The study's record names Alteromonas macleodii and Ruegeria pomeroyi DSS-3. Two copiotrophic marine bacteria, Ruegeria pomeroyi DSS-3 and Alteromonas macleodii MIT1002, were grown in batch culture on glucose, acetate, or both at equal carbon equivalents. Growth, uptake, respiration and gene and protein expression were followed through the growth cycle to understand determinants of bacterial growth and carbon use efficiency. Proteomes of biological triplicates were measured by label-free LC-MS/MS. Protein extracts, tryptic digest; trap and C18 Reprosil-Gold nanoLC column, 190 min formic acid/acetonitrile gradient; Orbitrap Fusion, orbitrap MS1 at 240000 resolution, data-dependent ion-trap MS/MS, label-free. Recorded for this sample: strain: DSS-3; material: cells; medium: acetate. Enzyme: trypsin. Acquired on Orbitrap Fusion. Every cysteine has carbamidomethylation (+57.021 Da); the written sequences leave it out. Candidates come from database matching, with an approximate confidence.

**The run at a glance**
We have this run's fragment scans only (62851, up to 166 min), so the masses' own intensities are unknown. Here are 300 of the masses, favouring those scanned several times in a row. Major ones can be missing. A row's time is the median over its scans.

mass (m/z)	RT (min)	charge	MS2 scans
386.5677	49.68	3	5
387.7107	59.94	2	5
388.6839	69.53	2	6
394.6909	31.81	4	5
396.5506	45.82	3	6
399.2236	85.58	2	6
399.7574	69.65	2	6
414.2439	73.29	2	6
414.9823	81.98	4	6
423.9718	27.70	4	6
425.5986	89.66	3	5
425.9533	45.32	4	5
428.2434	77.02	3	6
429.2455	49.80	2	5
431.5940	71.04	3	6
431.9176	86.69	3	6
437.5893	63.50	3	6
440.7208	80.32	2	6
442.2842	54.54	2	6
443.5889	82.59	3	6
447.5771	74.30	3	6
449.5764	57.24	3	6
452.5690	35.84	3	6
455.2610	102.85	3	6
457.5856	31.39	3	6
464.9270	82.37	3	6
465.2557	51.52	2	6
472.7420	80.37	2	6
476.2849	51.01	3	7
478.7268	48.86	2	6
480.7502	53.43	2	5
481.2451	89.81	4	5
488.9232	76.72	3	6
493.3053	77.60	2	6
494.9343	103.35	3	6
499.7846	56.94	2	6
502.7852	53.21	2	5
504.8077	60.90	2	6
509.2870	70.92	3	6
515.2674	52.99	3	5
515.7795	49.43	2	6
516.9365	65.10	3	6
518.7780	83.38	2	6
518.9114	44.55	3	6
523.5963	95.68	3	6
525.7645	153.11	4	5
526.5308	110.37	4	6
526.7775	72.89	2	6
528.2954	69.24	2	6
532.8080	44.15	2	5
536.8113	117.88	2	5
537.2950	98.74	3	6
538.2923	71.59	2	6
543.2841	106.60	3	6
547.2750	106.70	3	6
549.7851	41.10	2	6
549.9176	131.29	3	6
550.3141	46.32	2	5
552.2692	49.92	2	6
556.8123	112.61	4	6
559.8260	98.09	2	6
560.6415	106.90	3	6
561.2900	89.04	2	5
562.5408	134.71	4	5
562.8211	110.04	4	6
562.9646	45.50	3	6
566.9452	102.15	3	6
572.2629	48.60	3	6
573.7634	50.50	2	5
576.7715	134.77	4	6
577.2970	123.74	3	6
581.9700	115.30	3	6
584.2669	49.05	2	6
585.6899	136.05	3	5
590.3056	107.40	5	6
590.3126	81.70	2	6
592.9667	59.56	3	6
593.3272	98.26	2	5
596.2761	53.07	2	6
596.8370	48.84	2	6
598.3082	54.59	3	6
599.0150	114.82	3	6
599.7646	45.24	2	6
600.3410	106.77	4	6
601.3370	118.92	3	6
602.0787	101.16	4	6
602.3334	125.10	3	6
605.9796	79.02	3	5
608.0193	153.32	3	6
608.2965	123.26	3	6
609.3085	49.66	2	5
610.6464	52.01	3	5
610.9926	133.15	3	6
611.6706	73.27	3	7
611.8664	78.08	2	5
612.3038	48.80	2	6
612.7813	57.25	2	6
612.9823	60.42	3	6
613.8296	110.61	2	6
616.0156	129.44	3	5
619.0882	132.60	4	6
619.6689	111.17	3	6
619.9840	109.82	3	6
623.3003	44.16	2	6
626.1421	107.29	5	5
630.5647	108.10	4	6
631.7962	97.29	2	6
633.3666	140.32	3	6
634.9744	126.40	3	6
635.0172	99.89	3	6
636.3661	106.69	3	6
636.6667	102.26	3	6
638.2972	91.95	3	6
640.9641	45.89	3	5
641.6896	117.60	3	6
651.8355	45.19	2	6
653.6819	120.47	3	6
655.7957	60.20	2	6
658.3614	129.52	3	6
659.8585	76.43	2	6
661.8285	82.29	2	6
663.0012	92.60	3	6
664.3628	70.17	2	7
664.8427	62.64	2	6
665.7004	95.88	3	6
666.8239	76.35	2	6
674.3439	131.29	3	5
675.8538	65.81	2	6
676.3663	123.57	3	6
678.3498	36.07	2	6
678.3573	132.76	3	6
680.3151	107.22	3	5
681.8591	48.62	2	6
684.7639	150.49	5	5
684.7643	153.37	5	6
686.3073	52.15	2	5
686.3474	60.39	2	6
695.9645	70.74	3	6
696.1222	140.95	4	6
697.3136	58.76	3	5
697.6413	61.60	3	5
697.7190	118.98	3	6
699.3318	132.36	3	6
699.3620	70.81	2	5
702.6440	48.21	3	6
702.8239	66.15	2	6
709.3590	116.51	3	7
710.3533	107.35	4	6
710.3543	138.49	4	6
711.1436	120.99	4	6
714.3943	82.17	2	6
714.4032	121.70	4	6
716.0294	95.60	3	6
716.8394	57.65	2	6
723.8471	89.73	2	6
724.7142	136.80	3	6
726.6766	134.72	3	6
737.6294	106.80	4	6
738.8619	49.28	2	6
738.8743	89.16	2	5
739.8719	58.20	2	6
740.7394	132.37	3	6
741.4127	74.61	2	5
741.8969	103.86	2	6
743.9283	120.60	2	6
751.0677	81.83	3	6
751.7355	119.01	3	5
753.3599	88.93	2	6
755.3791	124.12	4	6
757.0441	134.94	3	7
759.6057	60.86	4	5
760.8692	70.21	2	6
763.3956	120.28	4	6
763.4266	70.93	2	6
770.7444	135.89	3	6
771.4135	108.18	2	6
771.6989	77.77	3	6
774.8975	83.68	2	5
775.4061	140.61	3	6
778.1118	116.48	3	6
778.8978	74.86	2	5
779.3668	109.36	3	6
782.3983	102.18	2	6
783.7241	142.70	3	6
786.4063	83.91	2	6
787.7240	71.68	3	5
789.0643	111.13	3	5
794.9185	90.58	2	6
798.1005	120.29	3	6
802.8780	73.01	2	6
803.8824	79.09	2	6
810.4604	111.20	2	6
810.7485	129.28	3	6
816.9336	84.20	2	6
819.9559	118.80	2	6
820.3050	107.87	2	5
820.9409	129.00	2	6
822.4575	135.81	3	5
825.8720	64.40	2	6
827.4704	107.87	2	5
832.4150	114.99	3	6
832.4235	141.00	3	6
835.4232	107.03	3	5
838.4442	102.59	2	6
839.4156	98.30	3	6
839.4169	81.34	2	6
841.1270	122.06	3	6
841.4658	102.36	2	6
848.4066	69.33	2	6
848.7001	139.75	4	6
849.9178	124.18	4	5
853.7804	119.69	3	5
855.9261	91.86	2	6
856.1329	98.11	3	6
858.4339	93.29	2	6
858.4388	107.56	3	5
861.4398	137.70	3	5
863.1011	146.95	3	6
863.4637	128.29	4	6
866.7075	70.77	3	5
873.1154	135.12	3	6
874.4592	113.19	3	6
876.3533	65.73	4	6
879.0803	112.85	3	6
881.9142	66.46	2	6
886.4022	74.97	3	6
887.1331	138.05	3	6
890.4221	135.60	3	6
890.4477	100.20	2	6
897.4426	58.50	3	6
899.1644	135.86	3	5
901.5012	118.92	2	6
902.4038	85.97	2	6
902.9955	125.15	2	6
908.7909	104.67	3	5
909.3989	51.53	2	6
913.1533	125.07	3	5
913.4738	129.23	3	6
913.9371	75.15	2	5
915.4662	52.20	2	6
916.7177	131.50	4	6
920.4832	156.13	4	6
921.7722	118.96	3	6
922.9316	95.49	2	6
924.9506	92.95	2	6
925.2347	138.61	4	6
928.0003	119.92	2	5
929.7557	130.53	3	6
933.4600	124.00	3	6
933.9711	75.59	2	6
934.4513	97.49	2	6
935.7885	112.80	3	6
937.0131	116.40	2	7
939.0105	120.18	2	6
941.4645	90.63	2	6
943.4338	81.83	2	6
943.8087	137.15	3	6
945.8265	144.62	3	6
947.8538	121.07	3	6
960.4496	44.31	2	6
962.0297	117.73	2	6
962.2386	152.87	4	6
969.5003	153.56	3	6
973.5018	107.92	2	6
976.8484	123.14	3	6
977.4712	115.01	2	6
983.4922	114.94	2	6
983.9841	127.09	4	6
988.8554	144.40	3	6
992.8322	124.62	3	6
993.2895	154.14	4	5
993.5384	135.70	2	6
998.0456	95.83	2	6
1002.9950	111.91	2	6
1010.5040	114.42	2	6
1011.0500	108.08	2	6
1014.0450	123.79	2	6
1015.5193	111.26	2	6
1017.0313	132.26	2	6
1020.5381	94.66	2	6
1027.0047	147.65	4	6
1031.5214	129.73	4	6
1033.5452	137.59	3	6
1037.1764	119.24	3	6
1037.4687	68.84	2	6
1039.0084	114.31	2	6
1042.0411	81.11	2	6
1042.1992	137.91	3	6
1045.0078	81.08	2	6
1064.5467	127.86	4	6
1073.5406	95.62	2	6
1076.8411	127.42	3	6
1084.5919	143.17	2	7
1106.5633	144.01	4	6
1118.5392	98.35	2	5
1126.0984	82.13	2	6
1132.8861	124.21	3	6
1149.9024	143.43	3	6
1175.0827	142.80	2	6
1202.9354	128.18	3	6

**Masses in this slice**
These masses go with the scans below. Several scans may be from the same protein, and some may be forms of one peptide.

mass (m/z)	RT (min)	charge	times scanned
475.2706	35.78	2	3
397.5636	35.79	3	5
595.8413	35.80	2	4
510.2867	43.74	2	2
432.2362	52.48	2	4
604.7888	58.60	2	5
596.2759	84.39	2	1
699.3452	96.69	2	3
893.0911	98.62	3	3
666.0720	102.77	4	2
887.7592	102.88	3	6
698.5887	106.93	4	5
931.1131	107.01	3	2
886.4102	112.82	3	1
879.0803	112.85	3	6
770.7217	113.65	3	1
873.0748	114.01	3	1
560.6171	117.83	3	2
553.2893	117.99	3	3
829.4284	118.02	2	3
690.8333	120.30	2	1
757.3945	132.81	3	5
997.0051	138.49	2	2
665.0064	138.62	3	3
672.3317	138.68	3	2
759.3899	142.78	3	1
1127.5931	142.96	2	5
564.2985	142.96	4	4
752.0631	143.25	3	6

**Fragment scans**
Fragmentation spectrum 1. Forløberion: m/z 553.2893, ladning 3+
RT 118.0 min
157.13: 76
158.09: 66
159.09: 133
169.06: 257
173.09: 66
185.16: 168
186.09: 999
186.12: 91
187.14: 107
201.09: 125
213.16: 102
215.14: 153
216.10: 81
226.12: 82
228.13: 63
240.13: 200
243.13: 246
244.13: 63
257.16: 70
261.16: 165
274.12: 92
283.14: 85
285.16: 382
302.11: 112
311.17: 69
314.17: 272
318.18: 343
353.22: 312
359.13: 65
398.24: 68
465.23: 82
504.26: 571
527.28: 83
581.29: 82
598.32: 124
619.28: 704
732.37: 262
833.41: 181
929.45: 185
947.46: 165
Interpretation: ANVIEALNTIDWGNK (secure)
Source protein: L-malyl-CoA/beta-methylmalyl-CoA lyase (mclA, Q5LMF5)
Peak assignments: 158.09 = a2 | 159.09 = Imm-W | 169.06 = b2-NH3 | 173.09 = internal-EA-CO | 185.16 = internal-VI-CO | 186.09 = b2 | 187.14 = internal-TI-CO | 201.09 = internal-EA | 213.16 = internal-VI | 215.14 = internal-TI | 216.10 = internal-NT | 228.13 = internal-LN | 243.13 = internal-IE | 244.13 = y2-NH3 | 257.16 = a3 | 261.16 = y2 | 274.12 = internal-DW-CO | 285.16 = b3 | 302.11 = internal-DW | 314.17 = internal-IEA | 318.18 = y3 | 359.13 = internal-DWG | 398.24 = b4 | 465.23 = y8-H2O^2+ | 504.26 = y4 | 527.28 = b5 | 581.29 = b6-NH3 | 598.32 = b6 | 619.28 = y5 | 732.37 = y6 | 833.41 = y7 | 929.45 = y8-H2O | 947.46 = y8

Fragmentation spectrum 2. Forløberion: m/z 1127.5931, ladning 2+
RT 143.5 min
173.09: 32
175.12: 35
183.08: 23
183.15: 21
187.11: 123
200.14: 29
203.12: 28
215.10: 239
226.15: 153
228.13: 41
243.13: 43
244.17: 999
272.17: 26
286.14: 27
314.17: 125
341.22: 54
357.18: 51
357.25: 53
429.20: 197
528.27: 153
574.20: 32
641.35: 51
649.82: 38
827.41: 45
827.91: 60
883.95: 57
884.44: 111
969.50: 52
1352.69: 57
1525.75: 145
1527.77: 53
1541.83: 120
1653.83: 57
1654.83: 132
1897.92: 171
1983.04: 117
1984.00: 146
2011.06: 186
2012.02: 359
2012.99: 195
Interpretation: DVVDVLEQAGDRLDQIMIPK (secure)
Source protein: L-malyl-CoA/beta-methylmalyl-CoA lyase (mclA, Q5LMF5)
Peak assignments: 187.11 = a2 | 215.10 = b2 | 226.15 = y2-H2O | 243.13 = internal-LE | 244.17 = y2 | 314.17 = b3 | 357.18 = internal-LDQ | 357.25 = y3 | 429.20 = b4 | 528.27 = b5 | 641.35 = b6 | 827.41 = b15^2+ | 827.91 = b15^2+ M+1 | 883.95 = b16^2+ | 969.50 = b9 | 1525.75 = b14 | 1653.83 = b15 | 1897.92 = b17

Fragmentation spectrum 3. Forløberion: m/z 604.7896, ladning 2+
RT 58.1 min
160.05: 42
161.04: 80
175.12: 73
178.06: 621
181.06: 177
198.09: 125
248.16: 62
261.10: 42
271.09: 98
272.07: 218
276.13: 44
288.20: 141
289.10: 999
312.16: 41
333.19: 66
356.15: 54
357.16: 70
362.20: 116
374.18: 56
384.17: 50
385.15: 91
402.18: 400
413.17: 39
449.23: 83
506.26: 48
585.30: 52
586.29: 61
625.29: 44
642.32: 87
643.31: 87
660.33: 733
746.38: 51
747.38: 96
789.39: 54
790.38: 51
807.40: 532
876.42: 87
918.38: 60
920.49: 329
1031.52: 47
Interpretation: CQLFGPGSNTK (secure)
Source protein: L-malyl-CoA/beta-methylmalyl-CoA lyase (mclA, Q5LMF5)
Peak assignments: 248.16 = y2 | 261.10 = a2 | 271.09 = b2-H2O | 272.07 = b2-NH3 | 289.10 = b2 | 356.15 = internal-PGSN | 362.20 = y3 | 374.18 = a3 | 384.17 = b3-H2O | 385.15 = b3-NH3 | 402.18 = b3 | 449.23 = y4 | 506.26 = y5 | 585.30 = y6-H2O | 586.29 = y6-NH3 | 642.32 = y7-H2O | 643.31 = y7-NH3 | 660.33 = y7 | 789.39 = y8-H2O | 807.40 = y8 | 920.49 = y9 | 1031.52 = y10-NH3

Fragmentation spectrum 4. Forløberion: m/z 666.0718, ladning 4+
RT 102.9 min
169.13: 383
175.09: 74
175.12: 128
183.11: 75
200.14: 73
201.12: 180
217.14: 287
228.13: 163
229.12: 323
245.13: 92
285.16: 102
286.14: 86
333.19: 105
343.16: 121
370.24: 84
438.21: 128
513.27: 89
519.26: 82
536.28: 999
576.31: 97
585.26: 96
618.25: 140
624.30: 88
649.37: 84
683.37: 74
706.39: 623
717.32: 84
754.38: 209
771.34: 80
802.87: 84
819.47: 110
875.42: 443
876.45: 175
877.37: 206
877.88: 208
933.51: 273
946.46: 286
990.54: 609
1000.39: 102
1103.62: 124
Interpretation: MAASAADVINLDLEDSVAPSDKDSAR (probable)
Source protein: L-malyl-CoA/beta-methylmalyl-CoA lyase (mclA, Q5LMF5)
Peak assignments: 175.09 = a2 | 175.12 = y1 | 286.14 = internal-ADV | 333.19 = y3 | 343.16 = internal-NLD | 438.21 = y8^2+ | 576.31 = y5 | 618.25 = b7 | 624.30 = y12^2+ | 717.32 = b8 | 802.87 = y15^2+ | 875.42 = y8 | 946.46 = y9

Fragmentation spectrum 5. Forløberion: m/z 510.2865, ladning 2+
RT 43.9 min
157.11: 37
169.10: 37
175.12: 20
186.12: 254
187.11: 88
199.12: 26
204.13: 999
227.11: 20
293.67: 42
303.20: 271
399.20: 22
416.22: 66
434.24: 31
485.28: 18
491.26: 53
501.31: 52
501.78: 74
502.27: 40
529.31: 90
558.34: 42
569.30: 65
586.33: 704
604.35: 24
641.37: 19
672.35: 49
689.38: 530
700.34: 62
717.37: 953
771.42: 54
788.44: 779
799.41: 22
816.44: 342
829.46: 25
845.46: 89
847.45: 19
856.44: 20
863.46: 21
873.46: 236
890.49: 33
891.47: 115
Interpretation: RSATLGMVGK (secure)
Source protein: L-malyl-CoA/beta-methylmalyl-CoA lyase (mclA, Q5LMF5)
Peak assignments: 186.12 = y2-H2O | 187.11 = y2-NH3 | 204.13 = y2 | 227.11 = b2-NH3 | 293.67 = b6^2+ | 303.20 = y3 | 399.20 = b4-NH3 | 416.22 = b4 | 434.24 = y4 | 491.26 = y5 | 501.31 = a5 | 501.78 = prec-NH3^2+ | 529.31 = b5 | 558.34 = a6 | 569.30 = b6-NH3 | 586.33 = b6 | 604.35 = y6 | 689.38 = a7 | 700.34 = b7-NH3 | 717.37 = b7 | 788.44 = a8 | 799.41 = b8-NH3 | 816.44 = b8 | 845.46 = a9 | 856.44 = b9-NH3 | 863.46 = y9 | 873.46 = b9

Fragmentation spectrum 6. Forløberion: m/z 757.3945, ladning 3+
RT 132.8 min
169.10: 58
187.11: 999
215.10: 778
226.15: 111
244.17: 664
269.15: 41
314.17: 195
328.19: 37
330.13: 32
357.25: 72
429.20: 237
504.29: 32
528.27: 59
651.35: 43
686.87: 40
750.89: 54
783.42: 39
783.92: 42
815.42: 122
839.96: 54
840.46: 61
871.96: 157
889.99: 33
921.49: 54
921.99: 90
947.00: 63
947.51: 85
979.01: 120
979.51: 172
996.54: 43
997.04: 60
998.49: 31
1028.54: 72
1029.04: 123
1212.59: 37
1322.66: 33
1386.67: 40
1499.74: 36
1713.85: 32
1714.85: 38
Compared with scan 2, the neutral mass is about 15.99 Da heavier. The peaks in common include that scan's b2, b3, b4, b5, y2 and y3.
Interpretation: DVVDVLEQAGDRLDQIM[+15.9949]IPK (secure)
Source protein: L-malyl-CoA/beta-methylmalyl-CoA lyase (mclA, Q5LMF5)
Peak assignments: 187.11 = a2 | 215.10 = b2 | 226.15 = y2-H2O | 244.17 = y2 | 314.17 = b3 | 328.19 = internal-DVL | 357.25 = y3 | 429.20 = b4 | 504.29 = y4 | 528.27 = b5 | 651.35 = y11^2+ | 686.87 = y12^2+ | 750.89 = y13^2+ | 783.42 = y14-CH4SO^2+ | 783.92 = y14-CH4SO^2+ M+1 | 815.42 = y14^2+ | 839.96 = y15-CH4SO^2+ | 840.46 = y15-CH4SO^2+ M+1 | 871.96 = y15^2+ | 921.49 = y16^2+ | 921.99 = y16^2+ M+1 | 947.00 = y17-CH4SO^2+ | 947.51 = y17-CH4SO^2+ M+1 | 979.01 = y17^2+ | 979.51 = y17^2+ M+1 | 996.54 = y18-CH4SO^2+ | 997.04 = y18-CH4SO^2+ M+1 | 1028.54 = y18^2+ | 1029.04 = y18^2+ M+1

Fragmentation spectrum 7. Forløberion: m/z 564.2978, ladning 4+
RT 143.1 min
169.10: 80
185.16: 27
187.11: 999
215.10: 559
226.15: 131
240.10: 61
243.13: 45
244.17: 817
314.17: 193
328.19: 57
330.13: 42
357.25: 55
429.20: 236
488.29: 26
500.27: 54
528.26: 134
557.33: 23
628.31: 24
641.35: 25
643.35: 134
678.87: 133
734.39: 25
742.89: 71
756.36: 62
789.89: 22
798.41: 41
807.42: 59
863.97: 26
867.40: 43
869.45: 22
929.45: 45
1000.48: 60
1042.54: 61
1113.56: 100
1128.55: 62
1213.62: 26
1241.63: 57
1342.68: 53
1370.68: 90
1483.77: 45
Same neutral mass as scan 2, in a different charge state and at about the same time. The peaks in common include scan 2's b2, b3, b4, b5, b6, y2 and y3.
Interpretation: DVVDVLEQAGDRLDQIMIPK (secure)
Source protein: L-malyl-CoA/beta-methylmalyl-CoA lyase (mclA, Q5LMF5)
Peak assignments: 187.11 = a2 | 215.10 = b2 | 226.15 = y2-H2O | 243.13 = internal-LE | 244.17 = y2 | 314.17 = b3 | 328.19 = internal-DVL | 357.25 = y3 | 429.20 = b4 | 488.29 = y4 | 500.27 = a5 | 528.26 = b5 | 641.35 = b6 | 643.35 = y11^2+ | 678.87 = y12^2+ | 734.39 = y13-NH3^2+ | 742.89 = y13^2+ | 798.41 = y14-H2O^2+ | 807.42 = y14^2+ | 863.97 = y15^2+

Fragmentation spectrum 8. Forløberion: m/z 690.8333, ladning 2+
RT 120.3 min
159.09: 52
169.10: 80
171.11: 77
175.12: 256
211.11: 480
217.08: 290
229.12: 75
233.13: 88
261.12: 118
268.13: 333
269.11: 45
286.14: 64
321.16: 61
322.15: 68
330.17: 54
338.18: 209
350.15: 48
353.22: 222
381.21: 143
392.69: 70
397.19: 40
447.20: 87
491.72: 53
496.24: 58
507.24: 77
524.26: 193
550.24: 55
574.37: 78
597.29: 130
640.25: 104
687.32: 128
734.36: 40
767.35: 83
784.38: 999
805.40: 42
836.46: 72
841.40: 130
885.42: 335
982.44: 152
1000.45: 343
Interpretation: IN[-17.0265]GLDTPYWYR (favoured)
Source protein: L-malyl-CoA/beta-methylmalyl-CoA lyase (mclA, Q5LMF5), if the peptide is right
Peak assignments: 159.09 = Imm-W | 171.11 = internal-GL | 175.12 = y1 | 211.11 = b2 | 217.08 = internal-DT | 229.12 = internal-LD | 233.13 = internal-PY-CO | 261.12 = internal-PY | 268.13 = b3 | 286.14 = internal-GLD | 321.16 = y2-NH3 | 322.15 = internal-YW-CO | 330.17 = internal-LDT | 338.18 = y2 | 350.15 = internal-YW | 353.22 = a4 | 381.21 = b4 | 392.69 = y5^2+ | 447.20 = internal-PYW | 491.72 = y7-H2O^2+ | 496.24 = b5 | 507.24 = y3-NH3 | 524.26 = y3 | 597.29 = b6 | 687.32 = y4 | 767.35 = y5-NH3 | 784.38 = y5 | 885.42 = y6 | 982.44 = y7-H2O | 1000.45 = y7

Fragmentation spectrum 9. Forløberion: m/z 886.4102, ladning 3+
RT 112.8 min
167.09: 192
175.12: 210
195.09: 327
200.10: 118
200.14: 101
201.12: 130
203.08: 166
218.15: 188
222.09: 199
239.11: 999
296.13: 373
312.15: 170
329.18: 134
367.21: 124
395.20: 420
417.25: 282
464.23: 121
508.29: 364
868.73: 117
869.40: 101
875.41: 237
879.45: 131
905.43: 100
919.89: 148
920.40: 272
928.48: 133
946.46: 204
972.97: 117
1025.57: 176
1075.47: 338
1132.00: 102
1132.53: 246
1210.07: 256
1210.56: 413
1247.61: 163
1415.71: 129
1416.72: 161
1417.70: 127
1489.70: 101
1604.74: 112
Interpretation: THGVLPVDGPFGDFSDDEGYIAQAK with a sodium ion in place of a proton (+21.982 Da) (unlocalised) (uncertain)
Source protein: L-malyl-CoA/beta-methylmalyl-CoA lyase (mclA, Q5LMF5), if the peptide is right
Peak assignments: 167.09 = internal-HG-CO | 195.09 = internal-HG | 200.10 = internal-AQ | 200.14 = y2-H2O | 201.12 = y2-NH3 | 218.15 = y2 | 239.11 = b2 | 296.13 = b3 | 312.15 = internal-PVD | 329.18 = y3-NH3 | 367.21 = a4 | 395.20 = b4 | 417.25 = y4 | 508.29 = b5 | 879.45 = y8 | 919.89 = y17^2+ | 920.40 = y17^2+ M+1 | 1075.47 = y20^2+ | 1132.00 = y21^2+

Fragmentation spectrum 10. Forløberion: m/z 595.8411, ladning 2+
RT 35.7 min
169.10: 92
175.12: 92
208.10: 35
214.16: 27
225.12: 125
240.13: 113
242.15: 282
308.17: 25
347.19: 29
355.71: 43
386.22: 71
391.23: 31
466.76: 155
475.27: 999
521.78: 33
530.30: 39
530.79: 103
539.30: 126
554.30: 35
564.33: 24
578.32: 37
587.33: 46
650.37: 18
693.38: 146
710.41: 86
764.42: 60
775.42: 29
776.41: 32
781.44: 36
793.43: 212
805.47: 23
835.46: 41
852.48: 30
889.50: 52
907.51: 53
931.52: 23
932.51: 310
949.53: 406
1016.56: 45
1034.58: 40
Interpretation: IQPAAPARPNR (secure)
Source protein: L-malyl-CoA/beta-methylmalyl-CoA lyase (mclA, Q5LMF5)
Peak assignments: 169.10 = internal-PA | 175.12 = y1 | 214.16 = a2 | 225.12 = b2-NH3 | 240.13 = internal-PAA | 242.15 = b2 | 347.19 = y6-NH3^2+ | 355.71 = y6^2+ | 386.22 = y3 | 391.23 = y7^2+ | 466.76 = y9-NH3^2+ | 475.27 = y9^2+ | 530.79 = y10-NH3^2+ | 539.30 = y10^2+ | 564.33 = internal-PAAPAR | 587.33 = prec-NH3^2+ | 693.38 = y6-NH3 | 710.41 = y6 | 764.42 = y7-NH3 | 781.44 = y7 | 805.47 = b8 | 835.46 = y8-NH3 | 852.48 = y8 | 932.51 = y9-NH3 | 949.53 = y9 | 1016.56 = b10

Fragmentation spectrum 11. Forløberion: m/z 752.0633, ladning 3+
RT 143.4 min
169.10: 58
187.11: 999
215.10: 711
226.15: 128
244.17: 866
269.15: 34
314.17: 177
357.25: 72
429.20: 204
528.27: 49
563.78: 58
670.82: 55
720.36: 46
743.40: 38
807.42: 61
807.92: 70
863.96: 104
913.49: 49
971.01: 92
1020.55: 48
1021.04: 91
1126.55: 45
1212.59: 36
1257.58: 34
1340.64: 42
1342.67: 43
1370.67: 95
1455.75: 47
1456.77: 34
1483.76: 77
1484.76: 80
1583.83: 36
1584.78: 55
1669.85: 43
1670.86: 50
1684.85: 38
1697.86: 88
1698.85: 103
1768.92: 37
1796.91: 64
Same neutral mass as scan 2, at another charge and at about the same time. Recurring here: scan 2's b2, b3, b4, b5, y2 and y3.
Interpretation: DVVDVLEQAGDRLDQIMIPK (probable)
Source protein: L-malyl-CoA/beta-methylmalyl-CoA lyase (mclA, Q5LMF5)
Peak assignments: 187.11 = a2 | 215.10 = b2 | 226.15 = y2-H2O | 244.17 = y2 | 314.17 = b3 | 357.25 = y3 | 429.20 = b4 | 528.27 = b5 | 807.42 = y14^2+ | 807.92 = y14^2+ M+1 | 863.96 = y15^2+ | 913.49 = y16^2+ | 971.01 = y17^2+ | 1020.55 = y18^2+

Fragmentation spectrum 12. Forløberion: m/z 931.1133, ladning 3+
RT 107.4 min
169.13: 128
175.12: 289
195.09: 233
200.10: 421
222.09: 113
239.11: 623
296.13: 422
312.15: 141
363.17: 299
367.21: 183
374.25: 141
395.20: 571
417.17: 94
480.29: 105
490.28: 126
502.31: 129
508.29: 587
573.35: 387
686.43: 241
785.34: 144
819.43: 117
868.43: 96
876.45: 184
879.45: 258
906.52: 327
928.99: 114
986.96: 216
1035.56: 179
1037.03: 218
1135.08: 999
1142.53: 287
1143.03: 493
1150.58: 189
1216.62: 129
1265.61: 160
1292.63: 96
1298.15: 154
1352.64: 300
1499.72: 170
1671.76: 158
Interpretation: THGVLPVDGPFGDFSDDEGYIAQAKR (secure)
Source protein: L-malyl-CoA/beta-methylmalyl-CoA lyase (mclA, Q5LMF5)
Peak assignments: 175.12 = y1 | 195.09 = internal-HG | 200.10 = internal-AQ | 239.11 = b2 | 296.13 = b3 | 312.15 = internal-PVD | 367.21 = a4 | 374.25 = y3 | 395.20 = b4 | 417.17 = internal-DGPF | 480.29 = a5 | 490.28 = b5-H2O | 502.31 = y4 | 508.29 = b5 | 573.35 = y5 | 686.43 = y6 | 819.43 = b8 | 876.45 = b9 | 906.52 = y8 | 986.96 = y18^2+ | 1035.56 = y9 | 1142.53 = y21^2+ | 1143.03 = y21^2+ M+1 | 1150.58 = y10 | 1265.61 = y11 | 1292.63 = b13 | 1352.64 = y12 | 1499.72 = y13 | 1671.76 = y15

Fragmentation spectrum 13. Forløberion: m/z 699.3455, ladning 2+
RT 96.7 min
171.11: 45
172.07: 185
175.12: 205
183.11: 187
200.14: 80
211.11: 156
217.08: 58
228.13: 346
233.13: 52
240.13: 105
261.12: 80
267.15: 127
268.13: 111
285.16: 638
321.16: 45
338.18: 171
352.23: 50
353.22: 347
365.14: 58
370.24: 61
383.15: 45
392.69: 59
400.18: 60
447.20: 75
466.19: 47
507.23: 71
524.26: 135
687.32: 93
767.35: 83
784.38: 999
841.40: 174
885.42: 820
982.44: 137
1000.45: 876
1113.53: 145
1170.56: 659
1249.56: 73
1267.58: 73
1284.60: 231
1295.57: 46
Interpretation: INGLDTPYWYR (secure)
Source protein: L-malyl-CoA/beta-methylmalyl-CoA lyase (mclA, Q5LMF5)
Peak assignments: 171.11 = internal-GL | 172.07 = internal-NG | 175.12 = y1 | 200.14 = a2 | 211.11 = b2-NH3 | 217.08 = internal-DT | 228.13 = b2 | 233.13 = internal-PY-CO | 261.12 = internal-PY | 267.15 = b3-H2O | 268.13 = b3-NH3 | 285.16 = b3 | 321.16 = y2-NH3 | 338.18 = y2 | 392.69 = y5^2+ | 400.18 = internal-NGLD | 447.20 = internal-PYW | 507.23 = y3-NH3 | 524.26 = y3 | 687.32 = y4 | 767.35 = y5-NH3 | 784.38 = y5 | 885.42 = y6 | 982.44 = y7-H2O | 1000.45 = y7 | 1113.53 = y8 | 1170.56 = y9 | 1267.58 = y10-NH3 | 1284.60 = y10

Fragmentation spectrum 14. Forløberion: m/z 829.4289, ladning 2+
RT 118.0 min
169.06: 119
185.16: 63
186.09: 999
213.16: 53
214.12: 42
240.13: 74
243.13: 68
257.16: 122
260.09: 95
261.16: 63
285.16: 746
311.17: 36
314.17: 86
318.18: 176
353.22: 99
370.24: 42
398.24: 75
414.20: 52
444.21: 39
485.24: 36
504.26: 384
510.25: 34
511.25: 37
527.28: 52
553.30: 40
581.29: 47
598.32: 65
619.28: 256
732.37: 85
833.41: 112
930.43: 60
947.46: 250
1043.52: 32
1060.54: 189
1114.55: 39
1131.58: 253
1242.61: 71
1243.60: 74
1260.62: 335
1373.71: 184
The same neutral mass as scan 1, in a different charge state and at about the same time. The peaks in common include scan 1's b6, y2, y3, y4, y5, y6, y7 and y8.
Interpretation: ANVIEALNTIDWGNK (secure)
Source protein: L-malyl-CoA/beta-methylmalyl-CoA lyase (mclA, Q5LMF5)
Peak assignments: 169.06 = b2-NH3 | 185.16 = internal-VI-CO | 186.09 = b2 | 213.16 = internal-VI | 214.12 = internal-NV | 243.13 = internal-IE | 257.16 = a3 | 261.16 = y2 | 285.16 = b3 | 314.17 = internal-IEA | 318.18 = y3 | 370.24 = a4 | 398.24 = b4 | 444.21 = internal-NTID | 504.26 = y4 | 510.25 = b5-NH3 | 527.28 = b5 | 581.29 = b6-NH3 | 598.32 = b6 | 619.28 = y5 | 732.37 = y6 | 833.41 = y7 | 930.43 = y8-NH3 | 947.46 = y8 | 1043.52 = y9-NH3 | 1060.54 = y9 | 1114.55 = y10-NH3 | 1131.58 = y10 | 1242.61 = y11-H2O | 1243.60 = y11-NH3 | 1260.62 = y11 | 1373.71 = y12

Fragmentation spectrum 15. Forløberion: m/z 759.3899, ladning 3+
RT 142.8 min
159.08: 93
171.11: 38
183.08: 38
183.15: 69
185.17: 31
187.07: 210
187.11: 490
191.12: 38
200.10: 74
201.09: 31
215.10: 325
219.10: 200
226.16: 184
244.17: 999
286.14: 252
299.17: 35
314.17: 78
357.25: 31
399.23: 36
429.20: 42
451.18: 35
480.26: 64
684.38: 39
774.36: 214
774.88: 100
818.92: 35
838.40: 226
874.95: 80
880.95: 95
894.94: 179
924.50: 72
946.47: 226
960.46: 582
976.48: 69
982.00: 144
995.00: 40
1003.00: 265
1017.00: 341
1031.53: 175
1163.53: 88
Compared with scan 2, this peptide measures about 21.98 Da heavier. Recurring here: that scan's b2, b3, b4, y2 and y3. Shifted by that mass, divided by the ion's charge: scan 2's b15^2+ to 838.40, b16^2+ to 894.94.
Interpretation: DVVDVLEQAGDRLDQIMIPK and a sodium ion in place of a proton (+21.982 Da), position not fixed by the fragments (probable)
Source protein: L-malyl-CoA/beta-methylmalyl-CoA lyase (mclA, Q5LMF5)
Peak assignments: 187.11 = a2 | 200.10 = internal-QA | 215.10 = b2 | 226.16 = y2-H2O | 244.17 = y2 | 314.17 = b3 | 357.25 = y3 | 429.20 = b4 | 774.36 = b14^2+ | 838.40 = b15^2+ | 874.95 = y15^2+ | 894.94 = b16^2+ | 924.50 = y16^2+ | 960.46 = b17^2+ | 982.00 = y17^2+ | 1017.00 = b18^2+ | 1031.53 = y18^2+ | 1163.53 = b11

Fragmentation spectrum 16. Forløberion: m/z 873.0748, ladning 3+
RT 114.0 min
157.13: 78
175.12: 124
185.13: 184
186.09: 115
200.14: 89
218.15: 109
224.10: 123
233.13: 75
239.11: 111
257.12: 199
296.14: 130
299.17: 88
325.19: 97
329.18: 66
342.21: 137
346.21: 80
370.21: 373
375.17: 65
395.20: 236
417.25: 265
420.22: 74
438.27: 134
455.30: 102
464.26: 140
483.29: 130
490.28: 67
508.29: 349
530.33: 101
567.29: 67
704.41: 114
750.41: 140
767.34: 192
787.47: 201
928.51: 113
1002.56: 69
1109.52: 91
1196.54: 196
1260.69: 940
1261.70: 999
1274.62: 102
Interpretation: THGVLPVD[-18.0106]GPFGDFSDDEGYIAQAK (uncertain) / THGVLPVDGPFGD[-18.0106]FSDDEGYIAQAK (uncertain)
Positional isomers that this scan does not fully resolve.
Source protein: L-malyl-CoA/beta-methylmalyl-CoA lyase (mclA, Q5LMF5)
Peak assignments, taking the likeliest candidate: 200.14 = y2-H2O | 218.15 = y2 | 239.11 = b2 | 296.14 = b3 | 329.18 = y3-NH3 | 346.21 = y3 | 395.20 = b4 | 417.25 = y4 | 490.28 = b5-H2O | 508.29 = b5 | 530.33 = y5 | 704.41 = b7 | 750.41 = y7 | 1109.52 = y10 | 1196.54 = y11 | 1274.62 = b13

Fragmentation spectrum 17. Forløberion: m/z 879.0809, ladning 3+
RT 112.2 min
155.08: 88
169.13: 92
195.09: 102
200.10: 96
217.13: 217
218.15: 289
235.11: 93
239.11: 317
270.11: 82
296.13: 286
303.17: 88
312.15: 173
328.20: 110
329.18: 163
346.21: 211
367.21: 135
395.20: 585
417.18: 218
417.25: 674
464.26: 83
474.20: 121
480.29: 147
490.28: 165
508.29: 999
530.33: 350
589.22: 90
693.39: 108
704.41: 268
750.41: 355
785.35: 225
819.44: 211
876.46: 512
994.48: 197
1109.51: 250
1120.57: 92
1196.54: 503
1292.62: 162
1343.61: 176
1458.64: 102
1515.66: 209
Relative to scan 12, the neutral mass is about 156.10 Da lighter. Recurring here: that scan's b2, b3, b4, b5, b8, b9 and b13. Moved by the same mass: that scan's y3 to 218.15 (y2 here), y4 to 346.21 (y3 here), y5 to 417.25 (y4 here), y6 to 530.33 (y5 here), y8 to 750.41 (y7 here).
Interpretation: THGVLPVDGPFGDFSDDEGYIAQAK (secure)
Source protein: L-malyl-CoA/beta-methylmalyl-CoA lyase (mclA, Q5LMF5)
Peak assignments: 155.08 = internal-GP | 195.09 = internal-HG | 200.10 = internal-AQ | 218.15 = y2 | 235.11 = internal-FS | 239.11 = b2 | 270.11 = internal-DGP | 296.13 = b3 | 303.17 = b6^2+ | 312.15 = internal-PVD | 328.20 = y3-H2O | 329.18 = y3-NH3 | 346.21 = y3 | 367.21 = a4 | 395.20 = b4 | 417.18 = internal-DGPF | 417.25 = y4 | 480.29 = a5 | 490.28 = b5-H2O | 508.29 = b5 | 530.33 = y5 | 693.39 = y6 | 704.41 = b7 | 750.41 = y7 | 819.44 = b8 | 876.46 = b9 | 994.48 = y9 | 1109.51 = y10 | 1120.57 = b11 | 1196.54 = y11 | 1292.62 = b13 | 1343.61 = y12 | 1458.64 = y13 | 1515.66 = y14

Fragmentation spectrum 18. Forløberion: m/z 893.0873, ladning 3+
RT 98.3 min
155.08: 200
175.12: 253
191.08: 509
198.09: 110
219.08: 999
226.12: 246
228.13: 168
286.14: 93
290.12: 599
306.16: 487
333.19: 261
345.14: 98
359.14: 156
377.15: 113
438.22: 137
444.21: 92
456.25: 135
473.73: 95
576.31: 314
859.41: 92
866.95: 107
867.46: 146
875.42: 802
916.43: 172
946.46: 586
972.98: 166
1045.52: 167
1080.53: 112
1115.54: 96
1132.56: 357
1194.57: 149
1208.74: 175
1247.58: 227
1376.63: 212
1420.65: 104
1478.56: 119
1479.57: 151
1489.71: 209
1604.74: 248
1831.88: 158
Against scan 4, this peptide measures about 15.98 Da heavier. Recurring here: that scan's y1, y3, y5, y8, y8^2+ and y9.
Interpretation: M[+15.9949]AASAADVINLDLEDSVAPSDKDSAR (secure)
Source protein: L-malyl-CoA/beta-methylmalyl-CoA lyase (mclA, Q5LMF5)
Peak assignments: 155.08 = b2-CH4SO | 175.12 = y1 | 191.08 = a2 | 219.08 = b2 | 226.12 = b3-CH4SO | 228.13 = internal-IN | 286.14 = internal-ADV | 290.12 = b3 | 333.19 = y3 | 345.14 = internal-SAAD | 359.14 = b4-H2O | 377.15 = b4 | 438.22 = y8^2+ | 456.25 = internal-INLD | 473.73 = y9^2+ | 576.31 = y5 | 859.41 = y16^2+ | 875.42 = y8 | 916.43 = y17^2+ | 946.46 = y9 | 972.98 = y18^2+ | 1045.52 = y10 | 1132.56 = y11 | 1194.57 = y23^2+ | 1247.58 = y12 | 1376.63 = y13 | 1489.71 = y14 | 1604.74 = y15 | 1831.88 = y17

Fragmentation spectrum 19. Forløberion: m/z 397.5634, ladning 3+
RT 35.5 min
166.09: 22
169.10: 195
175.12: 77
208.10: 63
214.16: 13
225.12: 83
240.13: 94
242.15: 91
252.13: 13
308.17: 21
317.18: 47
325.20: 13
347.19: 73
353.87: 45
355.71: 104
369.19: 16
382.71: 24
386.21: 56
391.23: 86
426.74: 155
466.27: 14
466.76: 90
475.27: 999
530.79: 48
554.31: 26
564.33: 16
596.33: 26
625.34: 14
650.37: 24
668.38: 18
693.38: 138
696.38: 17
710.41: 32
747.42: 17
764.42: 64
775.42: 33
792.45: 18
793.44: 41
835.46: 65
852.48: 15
Same neutral mass as scan 10, in a different charge state and at about the same time. The peaks in common include that scan's b2, y1, y3, y6, y6^2+, y7^2+, y8 and y9^2+.
Interpretation: IQPAAPARPNR (secure)
Source protein: L-malyl-CoA/beta-methylmalyl-CoA lyase (mclA, Q5LMF5)
Peak assignments: 169.10 = internal-PA | 175.12 = y1 | 214.16 = a2 | 225.12 = b2-NH3 | 240.13 = internal-PAA | 242.15 = b2 | 317.18 = y9^3+ | 325.20 = internal-PAR | 347.19 = y6-NH3^2+ | 355.71 = y6^2+ | 369.19 = y3-NH3 | 382.71 = y7-NH3^2+ | 386.21 = y3 | 391.23 = y7^2+ | 426.74 = y8^2+ | 466.76 = y9-NH3^2+ | 475.27 = y9^2+ | 530.79 = y10-NH3^2+ | 564.33 = internal-PAAPAR | 596.33 = y5-NH3 | 693.38 = y6-NH3 | 710.41 = y6 | 764.42 = y7-NH3 | 835.46 = y8-NH3 | 852.48 = y8

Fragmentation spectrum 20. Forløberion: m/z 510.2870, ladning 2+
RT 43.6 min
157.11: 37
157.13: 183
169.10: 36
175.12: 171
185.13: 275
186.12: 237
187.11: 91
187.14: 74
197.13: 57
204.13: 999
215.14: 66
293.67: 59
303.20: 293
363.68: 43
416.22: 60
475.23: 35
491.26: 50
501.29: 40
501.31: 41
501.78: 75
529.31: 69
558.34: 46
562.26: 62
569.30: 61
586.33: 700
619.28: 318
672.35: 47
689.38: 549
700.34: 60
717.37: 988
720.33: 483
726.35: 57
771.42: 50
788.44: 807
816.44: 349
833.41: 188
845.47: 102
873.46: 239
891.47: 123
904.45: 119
Same precursor as scan 5 and at about the same time. Shared peaks include scan 5's b6, b6^2+, b7, b8, b9, y2, y3 and y5.
Interpretation: RSATLGMVGK (secure)
Source protein: L-malyl-CoA/beta-methylmalyl-CoA lyase (mclA, Q5LMF5)
Peak assignments: 186.12 = y2-H2O | 187.11 = y2-NH3 | 187.14 = internal-TL-CO | 197.13 = internal-TL-H2O | 204.13 = y2 | 215.14 = internal-TL | 293.67 = b6^2+ | 303.20 = y3 | 416.22 = b4 | 491.26 = y5 | 501.78 = prec-NH3^2+ | 529.31 = b5 | 558.34 = a6 | 569.30 = b6-NH3 | 586.33 = b6 | 689.38 = a7 | 700.34 = b7-NH3 | 717.37 = b7 | 788.44 = a8 | 816.44 = b8 | 845.47 = a9 | 873.46 = b9
Probable second peptide in the scan: IAITGSANDR, charge 2, m/z 509.27; its peaks: 175.12 = y1 | 185.13 = b2 | 475.23 = y4 | 562.26 = y5 | 619.28 = y6 | 720.33 = y7 | 833.41 = y8 | 904.45 = y9

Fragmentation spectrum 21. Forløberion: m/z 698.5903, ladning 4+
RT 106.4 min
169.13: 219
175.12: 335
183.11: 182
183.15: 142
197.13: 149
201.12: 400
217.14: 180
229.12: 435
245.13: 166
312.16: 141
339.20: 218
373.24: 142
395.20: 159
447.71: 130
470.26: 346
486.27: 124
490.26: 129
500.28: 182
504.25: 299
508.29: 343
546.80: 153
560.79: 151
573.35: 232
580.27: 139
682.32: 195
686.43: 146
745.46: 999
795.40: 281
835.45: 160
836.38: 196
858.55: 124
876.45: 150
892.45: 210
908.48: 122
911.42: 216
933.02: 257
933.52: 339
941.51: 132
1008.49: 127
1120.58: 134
The same neutral mass as scan 12, at another charge. The peaks in common include scan 12's b4, b5, y1, y5 and y6.
Interpretation: THGVLPVDGPFGDFSDDEGYIAQAKR (probable)
Source protein: L-malyl-CoA/beta-methylmalyl-CoA lyase (mclA, Q5LMF5)
Peak assignments: 175.12 = y1 | 312.16 = internal-PVD | 395.20 = b4 | 508.29 = b5 | 560.79 = b11^2+ | 573.35 = y5 | 686.43 = y6 | 836.38 = y15^2+ | 1120.58 = b11

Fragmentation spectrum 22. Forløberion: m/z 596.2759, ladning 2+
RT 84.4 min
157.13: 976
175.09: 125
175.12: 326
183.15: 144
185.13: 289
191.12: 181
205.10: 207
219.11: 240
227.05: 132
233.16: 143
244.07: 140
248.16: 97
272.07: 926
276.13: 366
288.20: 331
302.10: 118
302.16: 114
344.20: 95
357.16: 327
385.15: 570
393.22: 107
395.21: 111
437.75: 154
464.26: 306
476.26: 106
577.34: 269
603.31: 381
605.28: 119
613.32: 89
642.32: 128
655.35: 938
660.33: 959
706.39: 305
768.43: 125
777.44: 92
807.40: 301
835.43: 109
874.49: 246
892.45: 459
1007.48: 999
Against scan 3, the neutral mass is about 17.03 Da lighter. Recurring here: scan 3's y2, y7 and y8. Shifted by that mass: that scan's b2 to 272.07, b3 to 385.15.
Interpretation: CQ[-17.0265]LFGPGSNTK (favoured)
Source protein: L-malyl-CoA/beta-methylmalyl-CoA lyase (mclA, Q5LMF5), if the peptide is right
Peak assignments: 244.07 = a2 | 248.16 = y2 | 272.07 = b2 | 302.16 = y6^2+ | 344.20 = y3-H2O | 357.16 = a3 | 385.15 = b3 | 603.31 = y6 | 642.32 = y7-H2O | 660.33 = y7 | 807.40 = y8

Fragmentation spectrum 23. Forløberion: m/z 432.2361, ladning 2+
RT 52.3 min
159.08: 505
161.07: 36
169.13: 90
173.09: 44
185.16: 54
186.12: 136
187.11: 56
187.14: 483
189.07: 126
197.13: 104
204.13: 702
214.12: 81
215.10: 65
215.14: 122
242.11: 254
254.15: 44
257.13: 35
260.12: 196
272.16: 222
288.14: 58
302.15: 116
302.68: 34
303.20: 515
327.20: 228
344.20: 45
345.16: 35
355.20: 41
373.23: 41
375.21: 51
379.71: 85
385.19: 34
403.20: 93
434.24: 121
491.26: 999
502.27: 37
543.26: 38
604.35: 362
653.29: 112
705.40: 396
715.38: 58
Relative to scan 5, the neutral mass is about 156.10 Da lighter. Shared peaks include scan 5's y2, y3, y4, y5 and y6. Shifted by that mass: scan 5's b4 to 260.12 (b3 here).
Interpretation: SATLGMVGK (secure)
Source protein: L-malyl-CoA/beta-methylmalyl-CoA lyase (mclA, Q5LMF5)
Peak assignments: 159.08 = b2 | 161.07 = internal-GM-CO | 173.09 = internal-AT | 186.12 = y2-H2O | 187.11 = y2-NH3 | 187.14 = internal-TL-CO | 189.07 = internal-GM | 197.13 = internal-TL-H2O | 204.13 = y2 | 215.14 = internal-TL | 242.11 = b3-H2O | 254.15 = internal-TLG-H2O | 260.12 = b3 | 272.16 = internal-TLG | 288.14 = internal-GMV | 302.15 = internal-LGM | 302.68 = y6^2+ | 303.20 = y3 | 344.20 = y7-H2O^2+ | 345.16 = internal-GMVG | 355.20 = b4-H2O | 379.71 = y8-H2O^2+ | 403.20 = internal-TLGM | 434.24 = y4 | 491.26 = y5 | 543.26 = b6-H2O | 604.35 = y6 | 705.40 = y7

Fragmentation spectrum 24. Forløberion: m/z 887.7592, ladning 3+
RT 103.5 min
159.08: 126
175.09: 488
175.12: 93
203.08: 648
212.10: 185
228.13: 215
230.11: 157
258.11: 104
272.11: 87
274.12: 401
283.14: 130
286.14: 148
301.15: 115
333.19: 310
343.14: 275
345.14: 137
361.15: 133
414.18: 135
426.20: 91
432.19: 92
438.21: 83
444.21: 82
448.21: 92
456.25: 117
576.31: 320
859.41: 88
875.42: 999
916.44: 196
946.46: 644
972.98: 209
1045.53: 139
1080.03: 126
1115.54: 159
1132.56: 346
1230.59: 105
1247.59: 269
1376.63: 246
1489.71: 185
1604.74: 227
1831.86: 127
Same neutral mass as scan 4, in a different charge state. Shared peaks include scan 4's y1, y3, y5, y8, y8^2+ and y9.
Interpretation: MAASAADVINLDLEDSVAPSDKDSAR (secure)
Source protein: L-malyl-CoA/beta-methylmalyl-CoA lyase (mclA, Q5LMF5)
Peak assignments: 159.08 = internal-AS | 175.09 = a2 | 175.12 = y1 | 203.08 = b2 | 212.10 = internal-AAS-H2O | 228.13 = internal-IN | 230.11 = internal-AAS | 258.11 = internal-AAD | 274.12 = b3 | 286.14 = internal-ADV | 301.15 = internal-AASA | 333.19 = y3 | 343.14 = b4-H2O | 345.14 = internal-SAAD | 361.15 = b4 | 414.18 = b5-H2O | 432.19 = b5 | 438.21 = y8^2+ | 448.21 = y4 | 456.25 = internal-INLD | 576.31 = y5 | 859.41 = y16^2+ | 875.42 = y8 | 916.44 = y17^2+ | 946.46 = y9 | 972.98 = y18^2+ | 1045.53 = y10 | 1080.03 = y20^2+ | 1115.54 = y21^2+ | 1132.56 = y11 | 1247.59 = y12 | 1376.63 = y13 | 1489.71 = y14 | 1604.74 = y15 | 1831.86 = y17

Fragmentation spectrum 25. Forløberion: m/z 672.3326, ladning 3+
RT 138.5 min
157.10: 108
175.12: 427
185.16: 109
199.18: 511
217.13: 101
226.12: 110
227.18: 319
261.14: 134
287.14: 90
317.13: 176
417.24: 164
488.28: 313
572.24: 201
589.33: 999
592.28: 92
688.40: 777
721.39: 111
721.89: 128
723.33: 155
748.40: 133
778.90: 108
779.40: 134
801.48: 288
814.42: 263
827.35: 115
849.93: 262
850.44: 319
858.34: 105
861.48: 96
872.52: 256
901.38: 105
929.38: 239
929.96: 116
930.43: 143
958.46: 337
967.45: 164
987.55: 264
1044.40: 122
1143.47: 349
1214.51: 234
Interpretation: VGCAADVYAVDALVTAIER with a sodium ion in place of a proton (+21.982 Da) (unlocalised) (probable)
Source protein: L-malyl-CoA/beta-methylmalyl-CoA lyase (mclA, Q5LMF5)
Peak assignments: 157.10 = b2 | 175.12 = y1 | 287.14 = y2-NH3 | 317.13 = b3 | 417.24 = y3 | 488.28 = y4 | 589.33 = y5 | 688.40 = y6 | 778.90 = y14^2+ | 779.40 = y14^2+ M+1 | 801.48 = y7 | 814.42 = y15^2+ | 849.93 = y16^2+ | 850.44 = y16^2+ M+1 | 858.34 = b8 | 872.52 = y8 | 901.38 = a9 | 929.38 = b9 | 929.96 = y17^2+ | 958.46 = y18^2+ | 987.55 = y9 | 1143.47 = b11 | 1214.51 = b12

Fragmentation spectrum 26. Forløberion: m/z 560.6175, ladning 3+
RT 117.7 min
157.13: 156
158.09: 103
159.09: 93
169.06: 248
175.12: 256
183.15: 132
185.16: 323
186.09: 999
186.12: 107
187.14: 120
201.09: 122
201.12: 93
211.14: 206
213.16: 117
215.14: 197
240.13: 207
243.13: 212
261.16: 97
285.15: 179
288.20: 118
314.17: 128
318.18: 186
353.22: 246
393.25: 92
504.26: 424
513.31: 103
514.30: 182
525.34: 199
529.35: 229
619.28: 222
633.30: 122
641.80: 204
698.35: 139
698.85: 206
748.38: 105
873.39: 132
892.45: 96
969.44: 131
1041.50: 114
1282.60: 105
Relative to scan 1, this peptide measures about 21.98 Da heavier. The peaks in common include scan 1's b2, b3, y2, y3 and y4. Moved by the same mass: that scan's y8 to 969.44.
Interpretation: ANVIEALNTIDWGNK with a sodium ion in place of a proton (+21.982 Da) (unlocalised) (probable)
Source protein: L-malyl-CoA/beta-methylmalyl-CoA lyase (mclA, Q5LMF5)
Peak assignments: 158.09 = a2 | 159.09 = Imm-W | 169.06 = b2-NH3 | 185.16 = internal-VI-CO | 186.09 = b2 | 187.14 = internal-TI-CO | 201.09 = internal-EA | 213.16 = internal-VI | 215.14 = internal-TI | 243.13 = internal-IE | 261.16 = y2 | 285.15 = b3 | 314.17 = internal-IEA | 318.18 = y3 | 504.26 = y4 | 641.80 = y11^2+ | 698.35 = y12^2+ | 698.85 = y12^2+ M+1 | 969.44 = y8 | 1282.60 = y11

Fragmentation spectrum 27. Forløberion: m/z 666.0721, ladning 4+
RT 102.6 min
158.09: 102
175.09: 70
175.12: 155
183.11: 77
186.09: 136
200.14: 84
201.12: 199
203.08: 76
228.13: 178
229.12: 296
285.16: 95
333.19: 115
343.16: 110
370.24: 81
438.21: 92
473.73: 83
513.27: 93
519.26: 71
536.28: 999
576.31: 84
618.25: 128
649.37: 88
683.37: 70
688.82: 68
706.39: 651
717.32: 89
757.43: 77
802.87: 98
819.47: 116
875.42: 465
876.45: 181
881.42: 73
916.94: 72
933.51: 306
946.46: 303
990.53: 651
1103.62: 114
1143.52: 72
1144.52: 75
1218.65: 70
Same precursor as scan 4 and at about the same time. Shared peaks include that scan's b8, y1, y3, y5, y8, y8^2+, y9 and y15^2+.
Interpretation: MAASAADVINLDLEDSVAPSDKDSAR (probable)
Source protein: L-malyl-CoA/beta-methylmalyl-CoA lyase (mclA, Q5LMF5)
Peak assignments: 158.09 = y1-NH3 | 175.09 = a2 | 175.12 = y1 | 203.08 = b2 | 333.19 = y3 | 343.16 = internal-NLD | 438.21 = y8^2+ | 473.73 = y9^2+ | 576.31 = y5 | 618.25 = b7 | 688.82 = y13^2+ | 717.32 = b8 | 802.87 = y15^2+ | 875.42 = y8 | 946.46 = y9

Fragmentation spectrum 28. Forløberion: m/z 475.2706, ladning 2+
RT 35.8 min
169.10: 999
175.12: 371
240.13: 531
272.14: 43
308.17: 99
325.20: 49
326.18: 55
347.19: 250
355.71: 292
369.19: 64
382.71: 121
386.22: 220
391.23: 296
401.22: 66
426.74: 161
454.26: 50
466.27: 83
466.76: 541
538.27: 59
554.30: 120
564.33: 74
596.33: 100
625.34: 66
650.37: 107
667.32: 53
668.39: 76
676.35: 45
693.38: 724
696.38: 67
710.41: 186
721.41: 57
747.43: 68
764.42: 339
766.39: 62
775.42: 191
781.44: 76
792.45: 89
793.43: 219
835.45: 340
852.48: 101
Compared with scan 10, this peptide measures about 241.14 Da lighter. Shared peaks include that scan's y1, y3, y6, y6^2+, y7, y7^2+ and y8. Shifted by that mass: that scan's b8 to 564.33 (b6 here), b10 to 775.42 (b8 here).
Interpretation: PAAPARPNR (secure)
Source protein: L-malyl-CoA/beta-methylmalyl-CoA lyase (mclA, Q5LMF5)
Peak assignments: 169.10 = b2 | 175.12 = y1 | 240.13 = b3 | 272.14 = y2-NH3 | 325.20 = internal-PAR | 347.19 = y6-NH3^2+ | 355.71 = y6^2+ | 369.19 = y3-NH3 | 382.71 = y7-NH3^2+ | 386.22 = y3 | 391.23 = y7^2+ | 426.74 = y8^2+ | 466.27 = prec-H2O^2+ | 466.76 = prec-NH3^2+ | 564.33 = b6 | 596.33 = y5-NH3 | 693.38 = y6-NH3 | 710.41 = y6 | 747.43 = a8 | 764.42 = y7-NH3 | 775.42 = b8 | 781.44 = y7 | 835.45 = y8-NH3 | 852.48 = y8

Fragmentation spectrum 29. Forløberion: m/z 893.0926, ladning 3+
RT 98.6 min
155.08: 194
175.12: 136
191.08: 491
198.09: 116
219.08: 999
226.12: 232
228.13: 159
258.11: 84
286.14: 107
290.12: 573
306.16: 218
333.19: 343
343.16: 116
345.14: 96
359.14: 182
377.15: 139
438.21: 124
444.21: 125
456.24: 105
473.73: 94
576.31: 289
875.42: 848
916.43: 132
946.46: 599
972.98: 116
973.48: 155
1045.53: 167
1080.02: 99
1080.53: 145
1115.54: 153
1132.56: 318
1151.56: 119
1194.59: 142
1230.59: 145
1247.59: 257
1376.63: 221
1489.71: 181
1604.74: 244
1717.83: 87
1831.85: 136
The same precursor as scan 18 and at about the same time. Recurring here: scan 18's y12, y13, y14, y15, y17, y17^2+, y18^2+ and y23^2+.
Interpretation: M[+15.9949]AASAADVINLDLEDSVAPSDKDSAR (secure)
Source protein: L-malyl-CoA/beta-methylmalyl-CoA lyase (mclA, Q5LMF5)
Peak assignments: 155.08 = b2-CH4SO | 175.12 = y1 | 191.08 = a2 | 219.08 = b2 | 226.12 = b3-CH4SO | 228.13 = internal-IN | 258.11 = internal-AAD | 286.14 = internal-ADV | 290.12 = b3 | 333.19 = y3 | 343.16 = internal-NLD | 345.14 = internal-SAAD | 359.14 = b4-H2O | 377.15 = b4 | 438.21 = y8^2+ | 456.24 = internal-INLD | 473.73 = y9^2+ | 576.31 = y5 | 875.42 = y8 | 916.43 = y17^2+ | 946.46 = y9 | 972.98 = y18^2+ | 973.48 = y18^2+ M+1 | 1045.53 = y10 | 1080.02 = y20^2+ | 1080.53 = y20^2+ M+1 | 1132.56 = y11 | 1194.59 = y23^2+ | 1247.59 = y12 | 1376.63 = y13 | 1489.71 = y14 | 1604.74 = y15 | 1717.83 = y16 | 1831.85 = y17

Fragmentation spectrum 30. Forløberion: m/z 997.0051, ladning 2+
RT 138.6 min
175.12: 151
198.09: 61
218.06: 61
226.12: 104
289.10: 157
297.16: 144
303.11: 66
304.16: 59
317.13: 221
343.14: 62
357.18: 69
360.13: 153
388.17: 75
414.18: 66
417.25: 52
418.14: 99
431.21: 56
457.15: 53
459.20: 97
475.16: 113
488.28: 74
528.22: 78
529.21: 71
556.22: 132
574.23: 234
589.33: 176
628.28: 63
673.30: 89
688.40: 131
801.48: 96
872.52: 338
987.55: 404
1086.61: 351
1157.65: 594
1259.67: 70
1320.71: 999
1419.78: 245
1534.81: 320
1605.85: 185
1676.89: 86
Compared with scan 25, this peptide measures about 21.98 Da lighter. Shared peaks include that scan's y1, y3, y4, y5, y6, y7, y8 and y9.
Interpretation: VGCAADVYAVDALVTAIER (secure)
Source protein: L-malyl-CoA/beta-methylmalyl-CoA lyase (mclA, Q5LMF5)
Peak assignments: 175.12 = y1 | 218.06 = internal-GC | 289.10 = internal-GCA | 303.11 = internal-CAA | 304.16 = y2 | 317.13 = b3 | 357.18 = internal-AADV | 360.13 = internal-GCAA | 388.17 = b4 | 417.25 = y3 | 418.14 = internal-CAAD | 431.21 = a5 | 459.20 = b5 | 488.28 = y4 | 556.22 = b6-H2O | 574.23 = b6 | 589.33 = y5 | 673.30 = b7 | 688.40 = y6 | 801.48 = y7 | 872.52 = y8 | 987.55 = y9 | 1086.61 = y10 | 1157.65 = y11 | 1320.71 = y12 | 1419.78 = y13 | 1534.81 = y14 | 1605.85 = y15 | 1676.89 = y16

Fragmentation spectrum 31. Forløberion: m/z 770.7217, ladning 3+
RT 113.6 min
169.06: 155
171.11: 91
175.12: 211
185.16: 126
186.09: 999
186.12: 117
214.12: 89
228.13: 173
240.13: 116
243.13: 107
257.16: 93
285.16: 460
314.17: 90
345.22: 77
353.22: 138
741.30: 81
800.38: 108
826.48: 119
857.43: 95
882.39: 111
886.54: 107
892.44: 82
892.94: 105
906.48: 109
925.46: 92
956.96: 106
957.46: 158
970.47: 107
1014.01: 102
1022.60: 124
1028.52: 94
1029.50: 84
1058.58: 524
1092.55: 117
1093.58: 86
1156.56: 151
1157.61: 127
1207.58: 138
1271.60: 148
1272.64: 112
Against scan 1, this peptide measures about 652.30 Da heavier. The peaks in common include scan 1's b2 and b3. Moved by the same mass: that scan's y3 to 970.47 (y8 here), y4 to 1156.56 (y9 here).
Interpretation: ANVIEALNTIDWGNKYM[+15.9949]SVR (probable)
Source protein: L-malyl-CoA/beta-methylmalyl-CoA lyase (mclA, Q5LMF5)
Peak assignments: 169.06 = b2-NH3 | 175.12 = y1 | 186.09 = b2 | 186.12 = internal-NV-CO | 214.12 = internal-NV | 228.13 = internal-LN | 243.13 = internal-IE | 257.16 = a3 | 285.16 = b3 | 314.17 = internal-IEA | 800.38 = y13^2+ | 892.44 = y15^2+ | 892.94 = y15^2+ M+1 | 906.48 = y8-CH4SO | 956.96 = y16^2+ | 957.46 = y16^2+ M+1 | 970.47 = y8 | 1092.55 = y9-CH4SO | 1156.56 = y9 | 1207.58 = y10-CH4SO

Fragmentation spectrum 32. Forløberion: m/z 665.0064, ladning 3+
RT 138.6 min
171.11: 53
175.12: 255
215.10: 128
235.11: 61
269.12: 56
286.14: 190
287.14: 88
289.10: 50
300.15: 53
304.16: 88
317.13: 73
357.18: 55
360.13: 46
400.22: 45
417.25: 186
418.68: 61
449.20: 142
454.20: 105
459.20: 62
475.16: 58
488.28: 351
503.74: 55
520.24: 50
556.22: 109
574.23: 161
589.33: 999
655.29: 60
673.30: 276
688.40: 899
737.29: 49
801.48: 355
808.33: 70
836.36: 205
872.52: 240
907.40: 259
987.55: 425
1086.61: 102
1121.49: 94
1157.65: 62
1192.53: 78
Same neutral mass as scan 30, at another charge and at about the same time. The peaks in common include that scan's y4, y5, y6, y7, y8, y9, y10 and y11.
Interpretation: VGCAADVYAVDALVTAIER (secure)
Source protein: L-malyl-CoA/beta-methylmalyl-CoA lyase (mclA, Q5LMF5)
Peak assignments: 171.11 = internal-AV | 175.12 = y1 | 215.10 = internal-DV | 235.11 = internal-YA | 286.14 = internal-ADV | 287.14 = y2-NH3 | 289.10 = internal-GCA | 300.15 = internal-DAL | 304.16 = y2 | 317.13 = b3 | 357.18 = internal-AADV | 360.13 = internal-GCAA | 400.22 = y3-NH3 | 417.25 = y3 | 449.20 = internal-ADVY | 459.20 = b5 | 488.28 = y4 | 556.22 = b6-H2O | 574.23 = b6 | 589.33 = y5 | 655.29 = b7-H2O | 673.30 = b7 | 688.40 = y6 | 801.48 = y7 | 836.36 = b8 | 872.52 = y8 | 907.40 = b9 | 987.55 = y9 | 1086.61 = y10 | 1121.49 = b11 | 1157.65 = y11 | 1192.53 = b12

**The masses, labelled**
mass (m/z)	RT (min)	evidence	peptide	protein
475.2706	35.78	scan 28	PAAPARPNR	mclA
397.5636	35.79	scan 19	IQPAAPARPNR	mclA
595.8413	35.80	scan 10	IQPAAPARPNR	mclA
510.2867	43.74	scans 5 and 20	RSATLGMVGK	mclA
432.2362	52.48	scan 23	SATLGMVGK	mclA
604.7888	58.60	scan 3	CQLFGPGSNTK	mclA
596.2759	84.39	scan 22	CQ[-17.0265]LFGPGSNTK (uncertain)	mclA, if the peptide is right
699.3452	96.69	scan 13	INGLDTPYWYR	mclA
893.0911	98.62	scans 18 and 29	M[+15.9949]AASAADVINLDLEDSVAPSDKDSAR	mclA
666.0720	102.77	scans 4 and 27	MAASAADVINLDLEDSVAPSDKDSAR	mclA
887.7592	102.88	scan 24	MAASAADVINLDLEDSVAPSDKDSAR	mclA
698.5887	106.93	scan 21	THGVLPVDGPFGDFSDDEGYIAQAKR	mclA
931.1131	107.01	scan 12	THGVLPVDGPFGDFSDDEGYIAQAKR	mclA
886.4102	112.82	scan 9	THGVLPVDGPFGDFSDDEGYIAQAK, carrying a sodium ion in place of a proton (+21.982 Da) at an undetermined site (only a guess)	mclA, if the peptide is right
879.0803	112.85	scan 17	THGVLPVDGPFGDFSDDEGYIAQAK	mclA
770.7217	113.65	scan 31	ANVIEALNTIDWGNKYM[+15.9949]SVR	mclA
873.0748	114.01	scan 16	THGVLPVD[-18.0106]GPFGDFSDDEGYIAQAK (site uncertain)	mclA
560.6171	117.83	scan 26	ANVIEALNTIDWGNK, carrying a sodium ion in place of a proton (+21.982 Da) at an undetermined site	mclA
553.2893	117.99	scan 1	ANVIEALNTIDWGNK	mclA
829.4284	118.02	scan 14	ANVIEALNTIDWGNK	mclA
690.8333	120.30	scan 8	IN[-17.0265]GLDTPYWYR (uncertain)	mclA, if the peptide is right
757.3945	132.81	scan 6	DVVDVLEQAGDRLDQIM[+15.9949]IPK	mclA
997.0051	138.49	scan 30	VGCAADVYAVDALVTAIER	mclA
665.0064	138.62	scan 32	VGCAADVYAVDALVTAIER	mclA
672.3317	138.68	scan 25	VGCAADVYAVDALVTAIER, carrying a sodium ion in place of a proton (+21.982 Da) at an undetermined site	mclA
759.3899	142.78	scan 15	DVVDVLEQAGDRLDQIMIPK plus a sodium ion in place of a proton (+21.982 Da), site not determined	mclA
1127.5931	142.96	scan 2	DVVDVLEQAGDRLDQIMIPK	mclA
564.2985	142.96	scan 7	DVVDVLEQAGDRLDQIMIPK	mclA
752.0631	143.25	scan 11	DVVDVLEQAGDRLDQIMIPK	mclA

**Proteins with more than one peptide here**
- Scans 1, 2, 3, 4, 5, 6, 7, 10, 11, 12, 13, 14, 15, 16, 17, 18, 19, 20, 21, 23, 24, 25, 26, 27, 28, 29, 30, 31 and 32: 13 peptides of L-malyl-CoA/beta-methylmalyl-CoA lyase (mclA, Q5LMF5). These scans cover residues 5-26, 31-126 and 214-248 of its 320 residues. Scans 8, 9 and 22 may belong here too.